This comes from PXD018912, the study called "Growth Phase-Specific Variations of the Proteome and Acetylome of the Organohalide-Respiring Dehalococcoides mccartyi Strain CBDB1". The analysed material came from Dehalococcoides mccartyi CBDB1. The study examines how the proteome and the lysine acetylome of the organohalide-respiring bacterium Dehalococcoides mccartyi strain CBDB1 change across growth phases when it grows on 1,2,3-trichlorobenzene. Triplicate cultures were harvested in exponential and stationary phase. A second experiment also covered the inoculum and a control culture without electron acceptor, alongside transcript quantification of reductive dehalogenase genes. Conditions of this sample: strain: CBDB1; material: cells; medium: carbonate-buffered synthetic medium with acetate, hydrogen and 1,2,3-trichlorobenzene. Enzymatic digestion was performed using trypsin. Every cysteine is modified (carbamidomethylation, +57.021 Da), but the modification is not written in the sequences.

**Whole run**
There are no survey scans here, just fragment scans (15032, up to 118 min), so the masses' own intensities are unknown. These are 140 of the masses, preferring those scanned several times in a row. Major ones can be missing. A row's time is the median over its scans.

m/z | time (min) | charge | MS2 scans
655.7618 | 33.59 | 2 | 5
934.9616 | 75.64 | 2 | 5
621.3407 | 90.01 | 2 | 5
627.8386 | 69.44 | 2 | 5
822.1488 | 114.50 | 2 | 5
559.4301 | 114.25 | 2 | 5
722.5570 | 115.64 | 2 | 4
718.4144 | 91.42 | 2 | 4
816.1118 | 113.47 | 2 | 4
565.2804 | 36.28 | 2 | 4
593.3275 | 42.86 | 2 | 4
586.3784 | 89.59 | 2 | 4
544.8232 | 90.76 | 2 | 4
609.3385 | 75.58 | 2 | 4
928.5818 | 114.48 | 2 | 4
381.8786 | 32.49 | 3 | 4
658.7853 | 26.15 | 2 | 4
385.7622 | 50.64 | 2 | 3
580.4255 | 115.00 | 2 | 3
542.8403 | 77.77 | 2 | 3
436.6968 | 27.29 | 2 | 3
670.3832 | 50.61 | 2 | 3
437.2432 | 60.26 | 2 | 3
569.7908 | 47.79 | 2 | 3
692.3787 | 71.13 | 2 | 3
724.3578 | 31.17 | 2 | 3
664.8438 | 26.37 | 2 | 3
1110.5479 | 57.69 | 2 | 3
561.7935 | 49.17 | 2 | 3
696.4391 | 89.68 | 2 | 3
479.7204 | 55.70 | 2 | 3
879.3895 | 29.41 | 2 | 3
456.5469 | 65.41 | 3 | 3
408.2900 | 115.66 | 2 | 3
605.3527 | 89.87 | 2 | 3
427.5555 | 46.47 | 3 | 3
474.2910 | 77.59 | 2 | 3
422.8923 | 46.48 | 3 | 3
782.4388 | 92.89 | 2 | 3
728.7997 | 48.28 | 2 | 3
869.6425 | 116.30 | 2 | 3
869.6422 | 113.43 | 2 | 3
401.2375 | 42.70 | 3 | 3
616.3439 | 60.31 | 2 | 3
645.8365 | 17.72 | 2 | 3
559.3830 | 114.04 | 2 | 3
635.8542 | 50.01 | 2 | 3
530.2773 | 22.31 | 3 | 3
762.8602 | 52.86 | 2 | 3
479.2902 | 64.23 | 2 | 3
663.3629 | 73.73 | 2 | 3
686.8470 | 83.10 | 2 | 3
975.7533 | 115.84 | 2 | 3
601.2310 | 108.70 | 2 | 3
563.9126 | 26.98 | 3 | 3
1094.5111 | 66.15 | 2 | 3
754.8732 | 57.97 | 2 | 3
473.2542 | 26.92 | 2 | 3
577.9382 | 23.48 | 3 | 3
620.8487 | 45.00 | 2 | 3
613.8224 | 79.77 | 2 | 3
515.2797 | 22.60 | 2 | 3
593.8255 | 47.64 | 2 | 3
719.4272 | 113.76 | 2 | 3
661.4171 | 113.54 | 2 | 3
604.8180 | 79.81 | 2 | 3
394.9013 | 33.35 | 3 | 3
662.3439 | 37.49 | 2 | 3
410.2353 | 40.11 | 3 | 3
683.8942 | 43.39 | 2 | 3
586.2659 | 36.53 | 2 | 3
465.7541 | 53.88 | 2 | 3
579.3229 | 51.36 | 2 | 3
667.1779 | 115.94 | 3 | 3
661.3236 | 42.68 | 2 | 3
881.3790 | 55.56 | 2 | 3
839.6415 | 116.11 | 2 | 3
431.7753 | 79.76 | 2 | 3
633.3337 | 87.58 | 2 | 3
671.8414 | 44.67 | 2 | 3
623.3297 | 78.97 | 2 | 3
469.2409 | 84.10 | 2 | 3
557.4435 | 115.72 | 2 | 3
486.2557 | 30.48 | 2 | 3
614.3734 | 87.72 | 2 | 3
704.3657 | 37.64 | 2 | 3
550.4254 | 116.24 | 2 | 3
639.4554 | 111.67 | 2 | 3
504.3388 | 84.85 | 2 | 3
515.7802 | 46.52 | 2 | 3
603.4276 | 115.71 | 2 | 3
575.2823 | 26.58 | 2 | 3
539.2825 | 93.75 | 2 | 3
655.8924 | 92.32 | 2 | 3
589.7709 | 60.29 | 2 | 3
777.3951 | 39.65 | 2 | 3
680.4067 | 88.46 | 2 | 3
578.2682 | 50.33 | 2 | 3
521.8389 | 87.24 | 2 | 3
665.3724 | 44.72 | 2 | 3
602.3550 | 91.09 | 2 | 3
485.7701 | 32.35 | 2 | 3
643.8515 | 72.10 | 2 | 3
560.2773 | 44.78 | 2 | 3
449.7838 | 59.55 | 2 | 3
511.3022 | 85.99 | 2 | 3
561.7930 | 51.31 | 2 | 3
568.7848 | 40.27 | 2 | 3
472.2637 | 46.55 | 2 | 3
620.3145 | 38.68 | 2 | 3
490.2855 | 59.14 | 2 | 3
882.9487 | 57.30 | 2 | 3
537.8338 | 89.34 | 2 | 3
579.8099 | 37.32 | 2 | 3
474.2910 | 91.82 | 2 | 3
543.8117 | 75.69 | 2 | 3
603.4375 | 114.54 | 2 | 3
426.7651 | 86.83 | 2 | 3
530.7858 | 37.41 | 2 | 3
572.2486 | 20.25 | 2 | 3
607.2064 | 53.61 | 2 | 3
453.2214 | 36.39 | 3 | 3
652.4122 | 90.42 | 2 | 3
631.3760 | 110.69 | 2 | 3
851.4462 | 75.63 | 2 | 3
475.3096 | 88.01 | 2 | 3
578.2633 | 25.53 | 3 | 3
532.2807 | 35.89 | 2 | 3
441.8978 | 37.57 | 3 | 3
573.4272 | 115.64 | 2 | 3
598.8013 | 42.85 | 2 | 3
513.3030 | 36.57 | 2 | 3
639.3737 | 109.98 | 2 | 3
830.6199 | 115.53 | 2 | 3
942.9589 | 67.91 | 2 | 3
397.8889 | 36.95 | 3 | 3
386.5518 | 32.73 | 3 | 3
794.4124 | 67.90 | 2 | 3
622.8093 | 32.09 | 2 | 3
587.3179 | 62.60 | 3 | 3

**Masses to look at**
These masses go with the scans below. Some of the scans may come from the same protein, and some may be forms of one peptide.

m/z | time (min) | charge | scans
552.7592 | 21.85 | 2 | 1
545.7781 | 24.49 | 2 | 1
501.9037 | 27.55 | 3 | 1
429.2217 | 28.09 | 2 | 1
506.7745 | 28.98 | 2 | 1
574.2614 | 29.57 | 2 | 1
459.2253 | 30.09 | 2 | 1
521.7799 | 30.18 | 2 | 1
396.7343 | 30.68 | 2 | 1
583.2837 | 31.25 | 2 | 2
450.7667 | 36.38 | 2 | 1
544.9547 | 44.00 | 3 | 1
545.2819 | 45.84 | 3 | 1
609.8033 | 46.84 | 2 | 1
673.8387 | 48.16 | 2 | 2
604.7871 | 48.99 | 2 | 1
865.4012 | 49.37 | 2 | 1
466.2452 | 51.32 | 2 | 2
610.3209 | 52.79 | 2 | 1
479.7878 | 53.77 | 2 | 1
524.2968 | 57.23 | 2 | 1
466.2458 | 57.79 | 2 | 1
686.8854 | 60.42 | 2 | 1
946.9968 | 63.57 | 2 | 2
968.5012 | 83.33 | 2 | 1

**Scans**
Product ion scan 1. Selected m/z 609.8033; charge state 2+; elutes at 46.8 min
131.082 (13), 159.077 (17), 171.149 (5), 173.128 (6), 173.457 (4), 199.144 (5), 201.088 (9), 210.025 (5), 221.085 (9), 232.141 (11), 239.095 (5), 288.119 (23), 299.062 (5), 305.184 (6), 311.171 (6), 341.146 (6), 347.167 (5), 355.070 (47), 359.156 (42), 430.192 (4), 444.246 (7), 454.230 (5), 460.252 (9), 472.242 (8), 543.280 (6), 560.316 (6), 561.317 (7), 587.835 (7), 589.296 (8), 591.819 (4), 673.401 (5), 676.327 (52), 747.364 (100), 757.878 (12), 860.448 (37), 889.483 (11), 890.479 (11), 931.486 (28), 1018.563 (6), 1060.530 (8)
Peptide call: SAEAIASEIDGR (0.99)
Source protein: Cation ABC transporter, periplasmc-binding protein (cbdbA618, A0A916KM54)
Assigned peaks:
* 232.141 = y2
* 347.167 = y3
* 460.252 = y4
* 589.296 = y5
* 676.327 = y6
* 747.364 = y7
* 860.448 = y8
* 931.486 = y9
* 1060.530 = y10
* 159.077 = b2
* 288.119 = b3
* 359.156 = b4
* 472.242 = b5
* 543.280 = b6
* 341.146 = b4-H2O
* 454.230 = b5-H2O
* 131.082 = a2
* 444.246 = a5
* 201.088 = internal AE

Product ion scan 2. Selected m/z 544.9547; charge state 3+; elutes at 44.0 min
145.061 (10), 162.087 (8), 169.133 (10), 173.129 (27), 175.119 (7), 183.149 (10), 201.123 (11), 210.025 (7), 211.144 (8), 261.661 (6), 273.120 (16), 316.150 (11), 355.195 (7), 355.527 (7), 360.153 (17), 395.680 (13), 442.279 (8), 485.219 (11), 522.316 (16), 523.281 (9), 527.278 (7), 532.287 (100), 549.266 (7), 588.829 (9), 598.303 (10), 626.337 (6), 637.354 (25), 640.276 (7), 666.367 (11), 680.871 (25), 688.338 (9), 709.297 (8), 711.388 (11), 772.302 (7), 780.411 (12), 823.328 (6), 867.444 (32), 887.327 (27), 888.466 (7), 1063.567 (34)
Peptide call: SGQSPLPVSNGSPHIR (0.99)
Source protein: TldD (cbdbA496, A0A916KM17)
Assigned peaks:
* 175.119 = y1
* 522.316 = y4
* 261.661 = y4++
* 666.367 = y6
* 780.411 = y7
* 867.444 = y8
* 1063.567 = y10
* 532.287 = y10++
* 588.829 = y11++
* 637.354 = y12++
* 680.871 = y13++
* 145.061 = b2
* 273.120 = b3
* 360.153 = b4
* 523.281 = y10-H2O++
* 183.149 = internal PL-CO
* 211.144 = internal PL

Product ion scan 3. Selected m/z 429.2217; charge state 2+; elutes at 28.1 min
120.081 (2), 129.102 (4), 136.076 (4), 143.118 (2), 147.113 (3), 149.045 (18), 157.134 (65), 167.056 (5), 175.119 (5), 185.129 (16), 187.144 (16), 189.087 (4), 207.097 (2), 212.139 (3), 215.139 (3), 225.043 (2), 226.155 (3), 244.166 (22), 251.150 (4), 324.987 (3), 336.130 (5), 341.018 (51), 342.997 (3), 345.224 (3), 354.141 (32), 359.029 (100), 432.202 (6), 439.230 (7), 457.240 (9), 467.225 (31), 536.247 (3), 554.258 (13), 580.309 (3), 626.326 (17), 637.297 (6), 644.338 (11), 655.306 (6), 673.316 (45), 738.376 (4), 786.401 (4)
Peptide call: ALSEHLST (0.99)
Source protein: FAD:protein FMN transferase (Dm11a5_1557, A0A142VC14)
Assigned peaks:
* 207.097 = y2
* 457.240 = y4
* 673.316 = y6
* 786.401 = y7
* 185.129 = b2
* 738.376 = b7
* 189.087 = y2-H2O
* 439.230 = y4-H2O
* 655.306 = y6-H2O
* 157.134 = a2
* 244.166 = a3
* 336.130 = internal SEH-H2O
* 354.141 = internal SEH
* 467.225 = internal LSEH

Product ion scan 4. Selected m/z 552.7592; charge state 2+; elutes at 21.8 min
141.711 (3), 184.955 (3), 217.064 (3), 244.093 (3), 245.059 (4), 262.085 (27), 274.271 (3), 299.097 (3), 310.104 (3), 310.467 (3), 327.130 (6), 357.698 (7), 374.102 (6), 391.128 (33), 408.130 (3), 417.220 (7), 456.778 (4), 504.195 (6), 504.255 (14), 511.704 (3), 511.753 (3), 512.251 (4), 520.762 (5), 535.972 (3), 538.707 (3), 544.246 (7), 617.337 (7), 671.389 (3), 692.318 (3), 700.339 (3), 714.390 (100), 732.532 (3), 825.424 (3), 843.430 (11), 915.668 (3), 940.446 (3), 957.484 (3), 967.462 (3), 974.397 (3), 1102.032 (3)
Peptide call: M[Oxidation]NEPLSGNAR (0.99)
Source protein: TldD (cbdbA496, A0A916KM17)
Assigned peaks:
* 417.220 = y4
* 504.255 = y5
* 617.337 = y6
* 714.390 = y7
* 357.698 = y7++
* 843.430 = y8
* 957.484 = y9
* 262.085 = b2
* 391.128 = b3
* 825.424 = y8-H2O
* 940.446 = y9-NH3
* 245.059 = b2-NH3
* 327.130 = b3-CH4SO
* 374.102 = b3-NH3
* 520.762 = prec-CH4SO++
* 544.246 = prec-NH3++
* 244.093 = internal NE

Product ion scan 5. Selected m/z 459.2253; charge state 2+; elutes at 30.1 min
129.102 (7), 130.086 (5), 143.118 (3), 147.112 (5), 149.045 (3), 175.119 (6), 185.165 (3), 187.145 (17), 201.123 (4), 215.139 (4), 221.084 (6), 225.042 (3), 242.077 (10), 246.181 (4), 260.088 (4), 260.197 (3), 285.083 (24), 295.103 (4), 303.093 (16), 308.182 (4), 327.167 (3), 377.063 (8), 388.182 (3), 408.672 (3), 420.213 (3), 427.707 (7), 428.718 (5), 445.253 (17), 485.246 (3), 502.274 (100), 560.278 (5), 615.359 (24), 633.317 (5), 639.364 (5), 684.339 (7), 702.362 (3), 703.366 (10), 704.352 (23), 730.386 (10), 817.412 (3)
Peptide call: [Carbamyl]-GSDLGGNVR (0.90)
Source protein: TldD (cbdbA496, A0A916KM17)
Assigned peaks:
* 175.119 = y1
* 445.253 = y4
* 502.274 = y5
* 615.359 = y6
* 308.182 = y6++
* 730.386 = y7
* 817.412 = y8
* 303.093 = b3
* 485.246 = y5-NH3
* 285.083 = b3-H2O

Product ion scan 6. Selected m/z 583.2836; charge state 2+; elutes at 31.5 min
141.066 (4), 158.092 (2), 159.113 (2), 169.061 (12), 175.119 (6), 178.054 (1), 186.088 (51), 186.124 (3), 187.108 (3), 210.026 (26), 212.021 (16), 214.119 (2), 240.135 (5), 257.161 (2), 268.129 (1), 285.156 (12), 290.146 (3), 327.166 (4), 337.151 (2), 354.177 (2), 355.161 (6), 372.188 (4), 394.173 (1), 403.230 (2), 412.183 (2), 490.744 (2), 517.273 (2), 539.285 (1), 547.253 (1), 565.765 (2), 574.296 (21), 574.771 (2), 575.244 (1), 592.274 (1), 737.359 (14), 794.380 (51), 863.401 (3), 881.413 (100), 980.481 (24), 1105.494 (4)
Peptide call: ANVSGYGNIDR (0.99)
Source protein: DUF3068 domain-containing protein (cbdbA1635, A0A916KNK0)
Assigned peaks:
* 175.119 = y1
* 290.146 = y2
* 403.230 = y3
* 517.273 = y4
* 574.296 = y5
* 737.359 = y6
* 794.380 = y7
* 881.413 = y8
* 980.481 = y9
* 490.744 = y9++
* 186.088 = b2
* 285.156 = b3
* 372.188 = b4
* 592.274 = b6
* 863.401 = y8-H2O
* 169.061 = b2-NH3
* 268.129 = b3-NH3
* 354.177 = b4-H2O
* 355.161 = b4-NH3
* 412.183 = b5-NH3
* 575.244 = b6-NH3
* 158.092 = a2
* 257.161 = a3
* 574.771 = prec-NH3++
* 159.113 = internal VS-CO
* 186.124 = internal NV-CO
* 187.108 = internal VS
* 214.119 = internal NV

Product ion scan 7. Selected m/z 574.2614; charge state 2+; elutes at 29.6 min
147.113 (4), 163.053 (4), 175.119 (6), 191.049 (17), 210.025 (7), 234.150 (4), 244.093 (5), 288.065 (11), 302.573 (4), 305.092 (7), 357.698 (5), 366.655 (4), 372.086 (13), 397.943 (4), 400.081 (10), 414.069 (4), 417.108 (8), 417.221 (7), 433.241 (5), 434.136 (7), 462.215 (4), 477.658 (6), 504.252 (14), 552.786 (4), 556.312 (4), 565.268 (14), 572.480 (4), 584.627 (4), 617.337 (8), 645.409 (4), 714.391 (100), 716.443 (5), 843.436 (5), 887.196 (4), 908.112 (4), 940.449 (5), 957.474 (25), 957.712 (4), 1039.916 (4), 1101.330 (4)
Against scan 4, this peptide measures about 43.00 Da heavier. The peaks in common include that scan's y4, y5, y6, y7, y7++, y8 and y9. Moved by the same mass: scan 4's b2 to 305.092, b3 to 434.136.
Peptide call: [Carbamyl]-M[Oxidation]NEPLSGNAR (0.90)
Source protein: TldD (cbdbA496, A0A916KM17)
Assigned peaks:
* 175.119 = y1
* 417.221 = y4
* 504.252 = y5
* 617.337 = y6
* 714.391 = y7
* 357.698 = y7++
* 843.436 = y8
* 957.474 = y9
* 191.049 = b1
* 305.092 = b2
* 434.136 = b3
* 940.449 = y9-NH3
* 288.065 = b2-NH3
* 417.108 = b3-NH3
* 163.053 = a1
* 244.093 = internal NE

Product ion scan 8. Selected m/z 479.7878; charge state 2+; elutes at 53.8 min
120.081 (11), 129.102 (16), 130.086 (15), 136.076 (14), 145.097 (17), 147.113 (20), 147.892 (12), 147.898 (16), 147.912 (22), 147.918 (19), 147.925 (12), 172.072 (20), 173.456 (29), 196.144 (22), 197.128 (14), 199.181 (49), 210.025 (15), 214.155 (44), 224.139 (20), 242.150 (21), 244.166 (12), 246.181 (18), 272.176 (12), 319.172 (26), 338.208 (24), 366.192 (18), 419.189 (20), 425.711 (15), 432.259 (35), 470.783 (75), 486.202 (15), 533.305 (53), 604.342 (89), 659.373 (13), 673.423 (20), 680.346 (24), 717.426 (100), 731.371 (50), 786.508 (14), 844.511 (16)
Peptide call: QLLATLSGR (0.99)
Source protein: Single-stranded DNA-binding protein (DEHALATV1_0610, A0AB33HSW2)
Assigned peaks:
* 319.172 = y3
* 432.259 = y4
* 533.305 = y5
* 604.342 = y6
* 717.426 = y7
* 242.150 = b2
* 224.139 = b2-H2O
* 338.208 = b3-NH3
* 214.155 = a2
* 470.783 = prec-H2O++

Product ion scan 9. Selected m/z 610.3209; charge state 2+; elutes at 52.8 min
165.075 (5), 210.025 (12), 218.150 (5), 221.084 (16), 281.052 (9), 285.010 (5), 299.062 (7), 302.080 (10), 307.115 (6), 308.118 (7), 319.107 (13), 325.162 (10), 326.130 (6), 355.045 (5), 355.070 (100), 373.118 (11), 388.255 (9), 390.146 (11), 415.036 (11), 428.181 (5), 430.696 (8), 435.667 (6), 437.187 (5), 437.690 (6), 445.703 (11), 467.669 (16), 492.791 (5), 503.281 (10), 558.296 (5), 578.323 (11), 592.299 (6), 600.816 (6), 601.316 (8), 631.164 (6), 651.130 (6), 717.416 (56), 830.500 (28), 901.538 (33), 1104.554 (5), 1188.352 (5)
Peptide call: NGM[Oxidation]AITLDGIAK (0.50) / NGM[Oxidation]ALTLDGIAK (0.50)
These differ only by I and L, which have the same mass.
Source protein: FAD:protein FMN transferase (Dm11a5_1557, A0A142VC14)
Assigned peaks, assuming the first:
* 218.150 = y2
* 388.255 = y4
* 503.281 = y5
* 717.416 = y7
* 830.500 = y8
* 901.538 = y9
* 319.107 = b3
* 390.146 = b4
* 302.080 = b3-NH3
* 373.118 = b4-NH3
* 578.323 = prec-CH4SO++
* 601.316 = prec-H2O++

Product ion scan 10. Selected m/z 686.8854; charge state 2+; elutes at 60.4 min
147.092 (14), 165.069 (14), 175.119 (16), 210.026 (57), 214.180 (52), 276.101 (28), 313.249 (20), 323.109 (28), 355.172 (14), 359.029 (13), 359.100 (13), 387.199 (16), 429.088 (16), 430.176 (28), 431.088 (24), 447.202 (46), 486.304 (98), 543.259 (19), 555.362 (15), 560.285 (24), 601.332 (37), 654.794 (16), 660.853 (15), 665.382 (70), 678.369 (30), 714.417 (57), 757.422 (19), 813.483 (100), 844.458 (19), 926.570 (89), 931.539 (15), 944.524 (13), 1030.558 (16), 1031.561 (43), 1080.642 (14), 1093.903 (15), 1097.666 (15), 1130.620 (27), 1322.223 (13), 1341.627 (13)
Peptide call: unidentified

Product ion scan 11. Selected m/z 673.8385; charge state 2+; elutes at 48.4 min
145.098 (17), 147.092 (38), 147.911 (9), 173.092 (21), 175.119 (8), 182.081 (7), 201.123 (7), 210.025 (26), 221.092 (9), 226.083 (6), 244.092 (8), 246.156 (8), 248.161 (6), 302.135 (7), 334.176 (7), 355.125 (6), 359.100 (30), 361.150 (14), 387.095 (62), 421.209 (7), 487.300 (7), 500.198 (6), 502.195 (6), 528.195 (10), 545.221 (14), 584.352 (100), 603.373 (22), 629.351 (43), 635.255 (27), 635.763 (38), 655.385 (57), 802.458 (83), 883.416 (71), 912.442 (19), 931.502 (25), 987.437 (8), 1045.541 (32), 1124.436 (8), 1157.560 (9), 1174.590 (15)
Peptide call: TAENEFAPQIAR (0.99)
Source protein: Hydrolase (cbdbA1248, A0A916KMZ2)
Assigned peaks:
* 175.119 = y1
* 246.156 = y2
* 487.300 = y4
* 584.352 = y5
* 655.385 = y6
* 802.458 = y7
* 931.502 = y8
* 1045.541 = y9
* 1174.590 = y10
* 173.092 = b2
* 302.135 = b3
* 545.221 = b5
* 1157.560 = y10-NH3
* 528.195 = b5-NH3
* 145.098 = a2
* 226.083 = internal EN-H2O
* 244.092 = internal EN

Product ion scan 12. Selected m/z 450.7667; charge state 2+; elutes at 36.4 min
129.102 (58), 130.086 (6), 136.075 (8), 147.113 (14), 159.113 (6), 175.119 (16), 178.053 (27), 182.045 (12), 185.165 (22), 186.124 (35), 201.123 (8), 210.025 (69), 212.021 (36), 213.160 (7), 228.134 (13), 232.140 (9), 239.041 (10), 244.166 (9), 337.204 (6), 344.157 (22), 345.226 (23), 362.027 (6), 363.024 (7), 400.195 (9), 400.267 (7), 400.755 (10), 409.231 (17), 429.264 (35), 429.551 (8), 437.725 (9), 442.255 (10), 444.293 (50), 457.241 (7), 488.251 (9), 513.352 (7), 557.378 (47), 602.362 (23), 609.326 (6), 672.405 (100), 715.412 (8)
Peptide call: [Carbamyl]-GKDIVLGR (0.85) / anything else (0.15)
Source protein: FAD:protein FMN transferase (Dm11a5_1557, A0A142VC14)
Assigned peaks:
* 175.119 = y1
* 232.140 = y2
* 345.226 = y3
* 444.293 = y4
* 557.378 = y5
* 672.405 = y6
* 400.755 = y7++
* 344.157 = b3
* 457.241 = b4
* 442.255 = prec-NH3++

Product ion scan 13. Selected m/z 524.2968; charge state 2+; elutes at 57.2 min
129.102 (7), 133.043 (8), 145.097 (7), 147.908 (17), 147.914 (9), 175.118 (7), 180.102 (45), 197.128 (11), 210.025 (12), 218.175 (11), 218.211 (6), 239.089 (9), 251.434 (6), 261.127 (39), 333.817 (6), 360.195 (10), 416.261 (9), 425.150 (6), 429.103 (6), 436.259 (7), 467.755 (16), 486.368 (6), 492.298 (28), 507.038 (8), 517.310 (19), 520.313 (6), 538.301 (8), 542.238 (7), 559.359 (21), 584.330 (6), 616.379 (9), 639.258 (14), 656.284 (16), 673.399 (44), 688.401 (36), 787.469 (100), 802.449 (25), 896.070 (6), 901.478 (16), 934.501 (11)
Peptide call: LM[Oxidation]VESALLR (0.85) / anything else (0.15)
Source protein: L-aspartate oxidase (nabD, A0A916KN31)
Assigned peaks:
* 175.118 = y1
* 559.359 = y5
* 688.401 = y6
* 787.469 = y7
* 934.501 = y8
* 467.755 = y8++
* 261.127 = b2
* 360.195 = b3
* 197.128 = b2-CH4SO
* 492.298 = prec-CH4SO++
Apparently also in the isolation window: AACPAANIEGVTLQR [z=3] - y3 416.261, y4 517.310, b6 542.238, y5 616.379, b7 656.284, y6 673.399

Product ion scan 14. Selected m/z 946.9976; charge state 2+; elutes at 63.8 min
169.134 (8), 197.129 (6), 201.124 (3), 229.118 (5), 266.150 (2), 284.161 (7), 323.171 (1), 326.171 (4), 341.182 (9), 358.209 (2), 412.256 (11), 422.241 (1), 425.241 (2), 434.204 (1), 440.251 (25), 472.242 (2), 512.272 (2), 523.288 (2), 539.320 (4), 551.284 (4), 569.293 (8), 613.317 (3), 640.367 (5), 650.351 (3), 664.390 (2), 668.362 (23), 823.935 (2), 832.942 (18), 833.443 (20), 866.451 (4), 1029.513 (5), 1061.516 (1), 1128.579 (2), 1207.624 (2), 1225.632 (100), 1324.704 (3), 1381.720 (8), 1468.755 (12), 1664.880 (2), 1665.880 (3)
Peptide call: VEPVSGVPVYSDTTTTLK (0.99)
Source protein: DUF3068 domain-containing protein (cbdbA1635, A0A916KNK0)
Assigned peaks:
* 664.390 = y6
* 866.451 = y8
* 1029.513 = y9
* 1128.579 = y10
* 1225.632 = y11
* 613.317 = y11++
* 1324.704 = y12
* 1381.720 = y13
* 1468.755 = y14
* 1664.880 = y16
* 832.942 = y16++
* 229.118 = b2
* 326.171 = b3
* 425.241 = b4
* 512.272 = b5
* 569.293 = b6
* 668.362 = b7
* 1207.624 = y11-H2O
* 823.935 = y16-H2O++
* 551.284 = b6-H2O
* 650.351 = b7-H2O
* 201.124 = a2
* 640.367 = a7
* 169.134 = internal PV-CO
* 197.129 = internal PV
* 266.150 = internal PVS-H2O
* 284.161 = internal PVS
* 341.182 = internal PVSG
* 440.251 = internal PVSGV
* 833.443 = y16++ iso1
* 1665.880 = y16 iso1

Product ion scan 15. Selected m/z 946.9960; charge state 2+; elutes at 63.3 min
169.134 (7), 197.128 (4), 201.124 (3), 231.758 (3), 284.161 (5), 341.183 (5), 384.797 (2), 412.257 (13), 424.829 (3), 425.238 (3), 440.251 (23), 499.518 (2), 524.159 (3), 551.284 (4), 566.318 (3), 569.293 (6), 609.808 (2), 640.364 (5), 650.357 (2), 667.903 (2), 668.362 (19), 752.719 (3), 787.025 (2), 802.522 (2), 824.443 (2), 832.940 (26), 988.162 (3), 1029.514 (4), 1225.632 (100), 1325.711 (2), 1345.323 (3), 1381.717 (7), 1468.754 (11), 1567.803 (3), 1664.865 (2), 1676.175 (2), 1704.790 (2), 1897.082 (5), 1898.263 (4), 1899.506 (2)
Same precursor as scan 14. The peaks in common include that scan's b6, b7, y9, y11, y13, y14, y16 and y16++.
Peptide call: VEPVSGVPVYSDTTTTLK (0.90)
Source protein: DUF3068 domain-containing protein (cbdbA1635, A0A916KNK0)
Assigned peaks:
* 1029.514 = y9
* 1225.632 = y11
* 1381.717 = y13
* 1468.754 = y14
* 1567.803 = y15
* 1664.865 = y16
* 832.940 = y16++
* 425.238 = b4
* 569.293 = b6
* 668.362 = b7
* 551.284 = b6-H2O
* 650.357 = b7-H2O
* 201.124 = a2
* 640.364 = a7
* 169.134 = internal PV-CO
* 197.128 = internal PV
* 284.161 = internal PVS
* 341.183 = internal PVSG
* 440.251 = internal PVSGV

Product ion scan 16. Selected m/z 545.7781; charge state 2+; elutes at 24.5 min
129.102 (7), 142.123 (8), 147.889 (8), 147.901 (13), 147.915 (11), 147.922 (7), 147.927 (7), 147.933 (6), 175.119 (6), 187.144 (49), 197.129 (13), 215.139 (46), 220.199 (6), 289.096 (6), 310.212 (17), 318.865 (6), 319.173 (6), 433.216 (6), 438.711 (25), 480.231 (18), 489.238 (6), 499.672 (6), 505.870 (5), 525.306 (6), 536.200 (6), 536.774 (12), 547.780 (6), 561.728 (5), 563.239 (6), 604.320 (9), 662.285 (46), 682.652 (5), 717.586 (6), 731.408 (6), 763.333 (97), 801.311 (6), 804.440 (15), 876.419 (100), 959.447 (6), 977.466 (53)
Peptide call: ITLTDNNSGR (0.99)
Source protein: Phosphoribosylformylglycinamidine synthase subunit PurQ (purQ, A0A916NY04)
Assigned peaks:
* 175.119 = y1
* 319.173 = y3
* 433.216 = y4
* 662.285 = y6
* 763.333 = y7
* 876.419 = y8
* 438.711 = y8++
* 977.466 = y9
* 489.238 = y9++
* 215.139 = b2
* 959.447 = y9-H2O
* 480.231 = y9-H2O++
* 197.129 = b2-H2O
* 310.212 = b3-H2O
* 187.144 = a2
* 536.774 = prec-H2O++

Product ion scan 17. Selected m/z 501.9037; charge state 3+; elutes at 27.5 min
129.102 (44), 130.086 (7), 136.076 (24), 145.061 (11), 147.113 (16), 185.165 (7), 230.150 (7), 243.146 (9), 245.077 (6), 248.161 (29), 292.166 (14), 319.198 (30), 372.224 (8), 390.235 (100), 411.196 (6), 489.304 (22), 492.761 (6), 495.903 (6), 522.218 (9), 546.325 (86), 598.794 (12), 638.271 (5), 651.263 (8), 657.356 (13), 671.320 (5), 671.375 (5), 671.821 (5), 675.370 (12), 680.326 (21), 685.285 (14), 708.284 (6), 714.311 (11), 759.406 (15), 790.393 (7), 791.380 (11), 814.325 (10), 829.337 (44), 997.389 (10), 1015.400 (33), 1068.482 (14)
Peptide call: GSYKYDDEGVAATK (0.99)
Source protein: TldD (cbdbA496, A0A916KM17)
Assigned peaks:
* 147.113 = y1
* 248.161 = y2
* 319.198 = y3
* 390.235 = y4
* 489.304 = y5
* 546.325 = y6
* 675.370 = y7
* 790.393 = y8
* 1068.482 = y10
* 598.794 = y11++
* 680.326 = y12++
* 145.061 = b2
* 714.311 = b6
* 829.337 = b7
* 1015.400 = b9
* 129.102 = y1-H2O
* 130.086 = y1-NH3
* 230.150 = y2-H2O
* 372.224 = y4-H2O
* 657.356 = y7-H2O
* 671.320 = y12-H2O++
* 997.389 = b9-H2O
* 495.903 = prec-H2O+++
* 245.077 = internal DE
* 292.166 = internal YK
* 522.218 = internal KYDD
* 136.076 = Imm-Y
* 671.821 = y12-H2O++ iso1

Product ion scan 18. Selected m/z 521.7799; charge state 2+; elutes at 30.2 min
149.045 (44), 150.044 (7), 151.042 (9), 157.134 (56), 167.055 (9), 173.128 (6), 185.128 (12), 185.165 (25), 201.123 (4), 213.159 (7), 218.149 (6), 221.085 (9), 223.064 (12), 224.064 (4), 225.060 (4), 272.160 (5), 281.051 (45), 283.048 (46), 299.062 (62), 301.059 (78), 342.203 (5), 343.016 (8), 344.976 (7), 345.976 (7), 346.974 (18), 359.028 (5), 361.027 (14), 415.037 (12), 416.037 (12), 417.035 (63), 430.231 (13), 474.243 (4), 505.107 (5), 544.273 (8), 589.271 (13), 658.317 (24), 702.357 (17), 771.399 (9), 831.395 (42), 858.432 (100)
Peptide call: AISLNNPDAK (0.99)
Source protein: Nicotinate-nucleotide--dimethylbenzimidazole phosphoribosyltransferase (cobT, Q3ZX54)
Assigned peaks:
* 218.149 = y2
* 430.231 = y4
* 544.273 = y5
* 658.317 = y6
* 771.399 = y7
* 858.432 = y8
* 185.128 = b2
* 272.160 = b3
* 201.123 = y2-NH3
* 157.134 = a2
Apparently also in the isolation window: VIEIDNQGR [z=2] - b2 213.159, b3 342.203, y4 474.243, y5 589.271, y6 702.357, y7 831.395

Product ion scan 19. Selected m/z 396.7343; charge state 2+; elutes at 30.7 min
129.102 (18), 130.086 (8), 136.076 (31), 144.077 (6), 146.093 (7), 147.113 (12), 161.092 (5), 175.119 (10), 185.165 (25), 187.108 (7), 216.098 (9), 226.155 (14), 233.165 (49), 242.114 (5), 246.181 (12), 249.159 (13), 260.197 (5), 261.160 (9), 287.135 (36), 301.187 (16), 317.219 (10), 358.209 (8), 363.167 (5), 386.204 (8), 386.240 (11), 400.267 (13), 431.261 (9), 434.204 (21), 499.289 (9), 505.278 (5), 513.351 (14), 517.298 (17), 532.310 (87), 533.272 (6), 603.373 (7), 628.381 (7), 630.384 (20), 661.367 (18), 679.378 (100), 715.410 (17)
Peptide call: IFTNAVK (0.98)
Source protein: Phosphoribosylformylglycinamidine synthase subunit PurQ (purQ, A0A916NY04)
Assigned peaks:
* 147.113 = y1
* 246.181 = y2
* 317.219 = y3
* 431.261 = y4
* 532.310 = y5
* 679.378 = y6
* 261.160 = b2
* 129.102 = y1-H2O
* 130.086 = y1-NH3
* 661.367 = y6-H2O
* 233.165 = a2
* 216.098 = internal TN
* 287.135 = internal TNA
* 363.167 = internal FTN
* 386.204 = internal TNAV
* 434.204 = internal FTNA

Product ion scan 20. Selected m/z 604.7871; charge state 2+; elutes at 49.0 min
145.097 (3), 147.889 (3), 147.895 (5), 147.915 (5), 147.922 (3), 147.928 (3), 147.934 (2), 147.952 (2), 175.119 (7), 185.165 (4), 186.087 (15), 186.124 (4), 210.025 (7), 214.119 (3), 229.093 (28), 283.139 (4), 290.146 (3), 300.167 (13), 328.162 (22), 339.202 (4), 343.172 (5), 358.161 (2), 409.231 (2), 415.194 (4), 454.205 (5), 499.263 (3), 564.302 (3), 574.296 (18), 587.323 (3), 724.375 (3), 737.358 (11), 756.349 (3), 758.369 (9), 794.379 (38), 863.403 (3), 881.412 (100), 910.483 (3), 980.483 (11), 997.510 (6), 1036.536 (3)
Against scan 6, this peptide measures about 43.01 Da heavier. The peaks in common include that scan's y1, y2, y5, y6, y7, y8 and y9. Shifted by that mass: scan 6's b2 to 229.093, b3 to 328.162, b4 to 415.194.
Peptide call: [Carbamyl]-ANVSGYGNIDR (0.90)
Source protein: DUF3068 domain-containing protein (cbdbA1635, A0A916KNK0)
Assigned peaks:
* 175.119 = y1
* 290.146 = y2
* 574.296 = y5
* 737.358 = y6
* 794.379 = y7
* 881.412 = y8
* 980.483 = y9
* 229.093 = b2
* 328.162 = b3
* 415.194 = b4
* 499.263 = y4-H2O
* 863.403 = y8-H2O
* 454.205 = b5-H2O
* 300.167 = a3
* 186.124 = internal NV-CO
* 214.119 = internal NV

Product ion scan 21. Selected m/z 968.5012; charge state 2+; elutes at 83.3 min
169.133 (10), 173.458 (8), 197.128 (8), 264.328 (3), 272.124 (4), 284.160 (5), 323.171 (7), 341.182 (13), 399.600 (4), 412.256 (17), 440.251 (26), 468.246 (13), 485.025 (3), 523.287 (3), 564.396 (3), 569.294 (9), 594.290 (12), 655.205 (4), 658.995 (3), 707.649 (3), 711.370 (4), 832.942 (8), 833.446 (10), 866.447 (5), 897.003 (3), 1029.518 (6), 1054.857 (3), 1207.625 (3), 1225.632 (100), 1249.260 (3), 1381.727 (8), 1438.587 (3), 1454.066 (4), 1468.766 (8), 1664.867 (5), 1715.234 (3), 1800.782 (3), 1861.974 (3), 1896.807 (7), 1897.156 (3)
Peptide call: [Carbamyl]-VEPVSGVPVYSDTTTTLK (0.40) / anything else (0.60)
Source protein: DUF3068 domain-containing protein (cbdbA1635, A0A916KNK0), if the peptide is right
Assigned peaks:
* 866.447 = y8
* 1029.518 = y9
* 1225.632 = y11
* 1381.727 = y13
* 1468.766 = y14
* 1664.867 = y16
* 832.942 = y16++
* 272.124 = b2
* 468.246 = b4
* 711.370 = b7
* 1207.625 = y11-H2O
* 594.290 = b6-H2O
* 341.182 = a3
* 440.251 = a4
* 169.133 = internal PV-CO
* 197.128 = internal PV
* 284.160 = internal PVS
* 833.446 = y16++ iso1

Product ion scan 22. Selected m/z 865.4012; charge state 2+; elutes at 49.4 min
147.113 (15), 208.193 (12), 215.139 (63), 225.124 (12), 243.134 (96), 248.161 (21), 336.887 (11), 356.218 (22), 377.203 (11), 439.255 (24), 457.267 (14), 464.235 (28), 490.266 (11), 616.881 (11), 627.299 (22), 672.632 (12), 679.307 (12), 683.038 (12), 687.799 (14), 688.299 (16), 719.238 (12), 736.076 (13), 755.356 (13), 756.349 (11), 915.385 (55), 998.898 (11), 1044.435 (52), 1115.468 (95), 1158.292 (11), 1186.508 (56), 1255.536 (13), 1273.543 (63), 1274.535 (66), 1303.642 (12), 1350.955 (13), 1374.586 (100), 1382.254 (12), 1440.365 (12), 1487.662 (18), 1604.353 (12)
Peptide call: ELITSAAECQYSETK (0.99)
Source protein: FAD:protein FMN transferase (Dm11a5_1557, A0A142VC14)
Assigned peaks:
* 147.113 = y1
* 248.161 = y2
* 377.203 = y3
* 464.235 = y4
* 627.299 = y5
* 755.356 = y6
* 915.385 = y7
* 1044.435 = y8
* 1115.468 = y9
* 1186.508 = y10
* 1273.543 = y11
* 1374.586 = y12
* 687.799 = y12++
* 1487.662 = y13
* 243.134 = b2
* 356.218 = b3
* 457.267 = b4
* 1255.536 = y11-H2O
* 225.124 = b2-H2O
* 439.255 = b4-H2O
* 215.139 = a2
* 688.299 = y12++ iso1

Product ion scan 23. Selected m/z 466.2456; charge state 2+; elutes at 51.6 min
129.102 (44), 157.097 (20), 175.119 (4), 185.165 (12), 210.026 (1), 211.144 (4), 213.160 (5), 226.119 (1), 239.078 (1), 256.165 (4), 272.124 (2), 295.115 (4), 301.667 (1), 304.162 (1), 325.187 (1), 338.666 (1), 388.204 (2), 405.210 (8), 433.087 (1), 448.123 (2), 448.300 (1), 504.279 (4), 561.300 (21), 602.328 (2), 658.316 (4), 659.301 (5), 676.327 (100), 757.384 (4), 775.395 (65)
Peptide call: GVSPSSEIR (0.30) / anything else (0.70)
Source protein: Single-stranded DNA-binding protein (DEHALATV1_0610, A0AB33HSW2), if the peptide is right
Assigned peaks:
* 175.119 = y1
* 504.279 = y4
* 775.395 = y7
* 388.204 = y7++
* 157.097 = b2
* 226.119 = b3-H2O
* 129.102 = a2
* 272.124 = internal SPS

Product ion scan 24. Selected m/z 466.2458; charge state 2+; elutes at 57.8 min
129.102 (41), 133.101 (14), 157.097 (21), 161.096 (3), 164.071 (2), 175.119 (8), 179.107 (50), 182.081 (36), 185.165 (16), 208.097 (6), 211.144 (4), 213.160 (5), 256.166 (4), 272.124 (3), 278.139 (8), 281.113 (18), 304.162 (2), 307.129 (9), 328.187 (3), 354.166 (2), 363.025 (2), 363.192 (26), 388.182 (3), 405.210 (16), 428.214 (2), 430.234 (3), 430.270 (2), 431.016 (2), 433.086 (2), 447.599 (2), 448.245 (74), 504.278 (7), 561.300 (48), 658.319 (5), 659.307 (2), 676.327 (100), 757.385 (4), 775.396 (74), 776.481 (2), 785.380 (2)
Peptide call: no confident match

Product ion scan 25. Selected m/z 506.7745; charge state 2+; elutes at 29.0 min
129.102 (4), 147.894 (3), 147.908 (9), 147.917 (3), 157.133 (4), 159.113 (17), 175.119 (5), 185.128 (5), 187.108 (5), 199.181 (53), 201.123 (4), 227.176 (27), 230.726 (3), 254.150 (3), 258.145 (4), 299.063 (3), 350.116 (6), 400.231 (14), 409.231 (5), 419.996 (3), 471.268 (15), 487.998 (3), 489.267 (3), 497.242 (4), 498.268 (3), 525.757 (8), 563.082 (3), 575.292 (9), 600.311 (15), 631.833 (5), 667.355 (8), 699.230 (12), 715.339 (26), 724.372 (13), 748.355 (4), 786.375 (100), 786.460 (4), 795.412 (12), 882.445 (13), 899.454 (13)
Peptide call: LLADEAPQR (0.99)
Source protein: L-aspartate oxidase (nabD, A0A916KN31)
Assigned peaks:
* 175.119 = y1
* 400.231 = y3
* 471.268 = y4
* 600.311 = y5
* 715.339 = y6
* 786.375 = y7
* 899.454 = y8
* 227.176 = b2
* 199.181 = a2
* 157.133 = internal LA-CO
* 185.128 = internal LA

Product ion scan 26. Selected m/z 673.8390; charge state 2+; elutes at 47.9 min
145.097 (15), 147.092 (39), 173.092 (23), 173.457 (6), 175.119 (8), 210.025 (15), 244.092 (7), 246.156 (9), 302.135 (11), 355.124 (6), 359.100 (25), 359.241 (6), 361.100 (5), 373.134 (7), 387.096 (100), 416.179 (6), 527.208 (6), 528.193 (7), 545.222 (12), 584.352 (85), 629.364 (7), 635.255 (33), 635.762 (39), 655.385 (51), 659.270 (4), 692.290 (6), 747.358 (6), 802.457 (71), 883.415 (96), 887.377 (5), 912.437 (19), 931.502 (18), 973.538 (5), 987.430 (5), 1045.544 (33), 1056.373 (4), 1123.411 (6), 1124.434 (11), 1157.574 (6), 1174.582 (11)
The same precursor as scan 11. Shared peaks include that scan's y1, y2, y5, y6, y7, y8, y9 and y10.
Peptide call: TAENEFAPQIAR (0.99)
Source protein: Hydrolase (cbdbA1248, A0A916KMZ2)
Assigned peaks:
* 175.119 = y1
* 246.156 = y2
* 359.241 = y3
* 584.352 = y5
* 655.385 = y6
* 802.457 = y7
* 931.502 = y8
* 1045.544 = y9
* 1174.582 = y10
* 173.092 = b2
* 302.135 = b3
* 416.179 = b4
* 545.222 = b5
* 692.290 = b6
* 527.208 = b5-H2O
* 528.193 = b5-NH3
* 145.097 = a2
* 244.092 = internal EN
* 355.124 = internal ENE-H2O
* 373.134 = internal ENE

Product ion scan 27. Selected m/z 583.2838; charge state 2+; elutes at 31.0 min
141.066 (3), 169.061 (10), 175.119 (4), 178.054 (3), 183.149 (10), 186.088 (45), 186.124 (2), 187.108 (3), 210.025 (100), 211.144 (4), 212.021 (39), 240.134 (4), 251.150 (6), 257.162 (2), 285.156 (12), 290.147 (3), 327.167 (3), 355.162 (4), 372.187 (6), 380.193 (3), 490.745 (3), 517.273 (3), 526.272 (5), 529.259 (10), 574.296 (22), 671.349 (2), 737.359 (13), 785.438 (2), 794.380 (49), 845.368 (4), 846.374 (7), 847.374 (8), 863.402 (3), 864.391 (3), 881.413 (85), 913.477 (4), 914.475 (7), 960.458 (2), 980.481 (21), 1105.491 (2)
Same precursor as scan 6. Recurring here: scan 6's y2, y4, y5, y6, y7, y8, y9 and y9++.
Peptide call: ANVSGYGNIDR (0.99)
Source protein: DUF3068 domain-containing protein (cbdbA1635, A0A916KNK0)
Assigned peaks:
* 175.119 = y1
* 290.147 = y2
* 517.273 = y4
* 574.296 = y5
* 737.359 = y6
* 794.380 = y7
* 881.413 = y8
* 980.481 = y9
* 490.745 = y9++
* 186.088 = b2
* 285.156 = b3
* 372.187 = b4
* 863.402 = y8-H2O
* 864.391 = y8-NH3
* 169.061 = b2-NH3
* 355.162 = b4-NH3
* 257.162 = a3
* 187.108 = internal VS

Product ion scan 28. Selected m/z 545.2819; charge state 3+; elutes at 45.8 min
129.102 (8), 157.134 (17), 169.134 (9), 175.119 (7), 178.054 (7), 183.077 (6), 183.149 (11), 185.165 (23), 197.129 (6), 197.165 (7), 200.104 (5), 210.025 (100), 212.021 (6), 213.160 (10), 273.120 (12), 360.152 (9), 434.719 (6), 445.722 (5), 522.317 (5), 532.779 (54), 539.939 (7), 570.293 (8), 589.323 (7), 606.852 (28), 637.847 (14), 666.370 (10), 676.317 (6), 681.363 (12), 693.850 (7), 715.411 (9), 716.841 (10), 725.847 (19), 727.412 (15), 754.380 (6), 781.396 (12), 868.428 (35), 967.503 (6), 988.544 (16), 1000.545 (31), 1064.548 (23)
Relative to scan 2, this peptide measures about 0.98 Da heavier. Recurring here: scan 2's b3, b4, y1, y4 and y6. Shifted by that mass, divided by the ion's charge: scan 2's y7 to 781.396, y8 to 868.428, y10 to 1064.548, y10++ to 532.779, y11++ to 589.323.
Peptide call: SGQSPLPVSN[Deamidated]GSPHIR (0.99)
Source protein: TldD (cbdbA496, A0A916KM17)
Assigned peaks:
* 175.119 = y1
* 522.317 = y4
* 666.370 = y6
* 781.396 = y7
* 868.428 = y8
* 434.719 = y8++
* 967.503 = y9
* 1064.548 = y10
* 532.779 = y10++
* 589.323 = y11++
* 637.847 = y12++
* 681.363 = y13++
* 273.120 = b3
* 360.152 = b4
* 570.293 = b6

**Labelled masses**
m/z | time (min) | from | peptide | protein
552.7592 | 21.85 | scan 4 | M[Oxidation]NEPLSGNAR | cbdbA496
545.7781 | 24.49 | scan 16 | ITLTDNNSGR | purQ
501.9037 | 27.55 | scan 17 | GSYKYDDEGVAATK | cbdbA496
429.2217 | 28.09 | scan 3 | ALSEHLST | FAD:protein FMN transferase (A0A142VC14)
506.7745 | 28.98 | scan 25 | LLADEAPQR | nabD
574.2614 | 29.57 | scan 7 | [Carbamyl]-M[Oxidation]NEPLSGNAR | cbdbA496
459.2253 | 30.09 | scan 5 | [Carbamyl]-GSDLGGNVR | cbdbA496
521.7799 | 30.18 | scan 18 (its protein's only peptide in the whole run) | AISLNNPDAK | cobT (rests on one peptide)
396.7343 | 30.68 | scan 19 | IFTNAVK | purQ
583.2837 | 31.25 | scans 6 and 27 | ANVSGYGNIDR | DUF3068 domain-containing protein (A0A916KNK0)
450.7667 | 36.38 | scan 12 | [Carbamyl]-GKDIVLGR | FAD:protein FMN transferase (A0A142VC14)
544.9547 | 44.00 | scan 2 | SGQSPLPVSNGSPHIR | cbdbA496
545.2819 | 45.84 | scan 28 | SGQSPLPVSN[Deamidated]GSPHIR | cbdbA496
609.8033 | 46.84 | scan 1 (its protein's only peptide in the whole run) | SAEAIASEIDGR | cbdbA618 (rests on one peptide)
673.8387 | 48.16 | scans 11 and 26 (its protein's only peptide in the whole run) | TAENEFAPQIAR | Hydrolase (A0A916KMZ2) (rests on one peptide)
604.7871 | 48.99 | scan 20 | [Carbamyl]-ANVSGYGNIDR | DUF3068 domain-containing protein (A0A916KNK0)
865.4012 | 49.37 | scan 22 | ELITSAAECQYSETK | FAD:protein FMN transferase (A0A142VC14)
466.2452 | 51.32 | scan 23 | GVSPSSEIR (only a guess) | Single-stranded DNA-binding protein (A0AB33HSW2), if the peptide is right
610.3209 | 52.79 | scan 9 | NGM[Oxidation]AITLDGIAK (I or L uncertain) | FAD:protein FMN transferase (A0A142VC14)
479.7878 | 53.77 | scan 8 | QLLATLSGR | Single-stranded DNA-binding protein (A0AB33HSW2)
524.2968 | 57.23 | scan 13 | LM[Oxidation]VESALLR | nabD
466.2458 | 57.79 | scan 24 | no label | -
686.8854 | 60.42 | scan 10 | no label | -
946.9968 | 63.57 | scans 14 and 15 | VEPVSGVPVYSDTTTTLK | DUF3068 domain-containing protein (A0A916KNK0)
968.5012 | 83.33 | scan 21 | [Carbamyl]-VEPVSGVPVYSDTTTTLK (only a guess) | DUF3068 domain-containing protein (A0A916KNK0), if the peptide is right

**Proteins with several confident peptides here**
- Scans 2, 4, 5, 7, 17 and 28: 4 peptides of TldD (cbdbA496, A0A916KM17). These scans cover residues 48-56, 287-300, 322-331 and 434-449 of its 458 residues.
- Scans 3, 9, 12 and 22: 4 peptides of FAD:protein FMN transferase (Dm11a5_1557, A0A142VC14). These scans cover residues 30-44, 167-186 and 337-344 of its 344 residues.
- Scans 6, 14, 15, 20 and 27: 2 peptides of DUF3068 domain-containing protein (cbdbA1635, A0A916KNK0). These scans cover residues 111-121 and 194-211 of its 277 residues. Scan 21 may belong here too.
- Scans 13 and 25: 2 peptides of L-aspartate oxidase (nabD, A0A916KN31). These scans cover residues 81-89 and 478-486 of its 515 residues.
- Scans 16 and 19: 2 peptides of Phosphoribosylformylglycinamidine synthase subunit PurQ (purQ, A0A916NY04). These scans cover residues 118-127 and 244-250 of its 255 residues.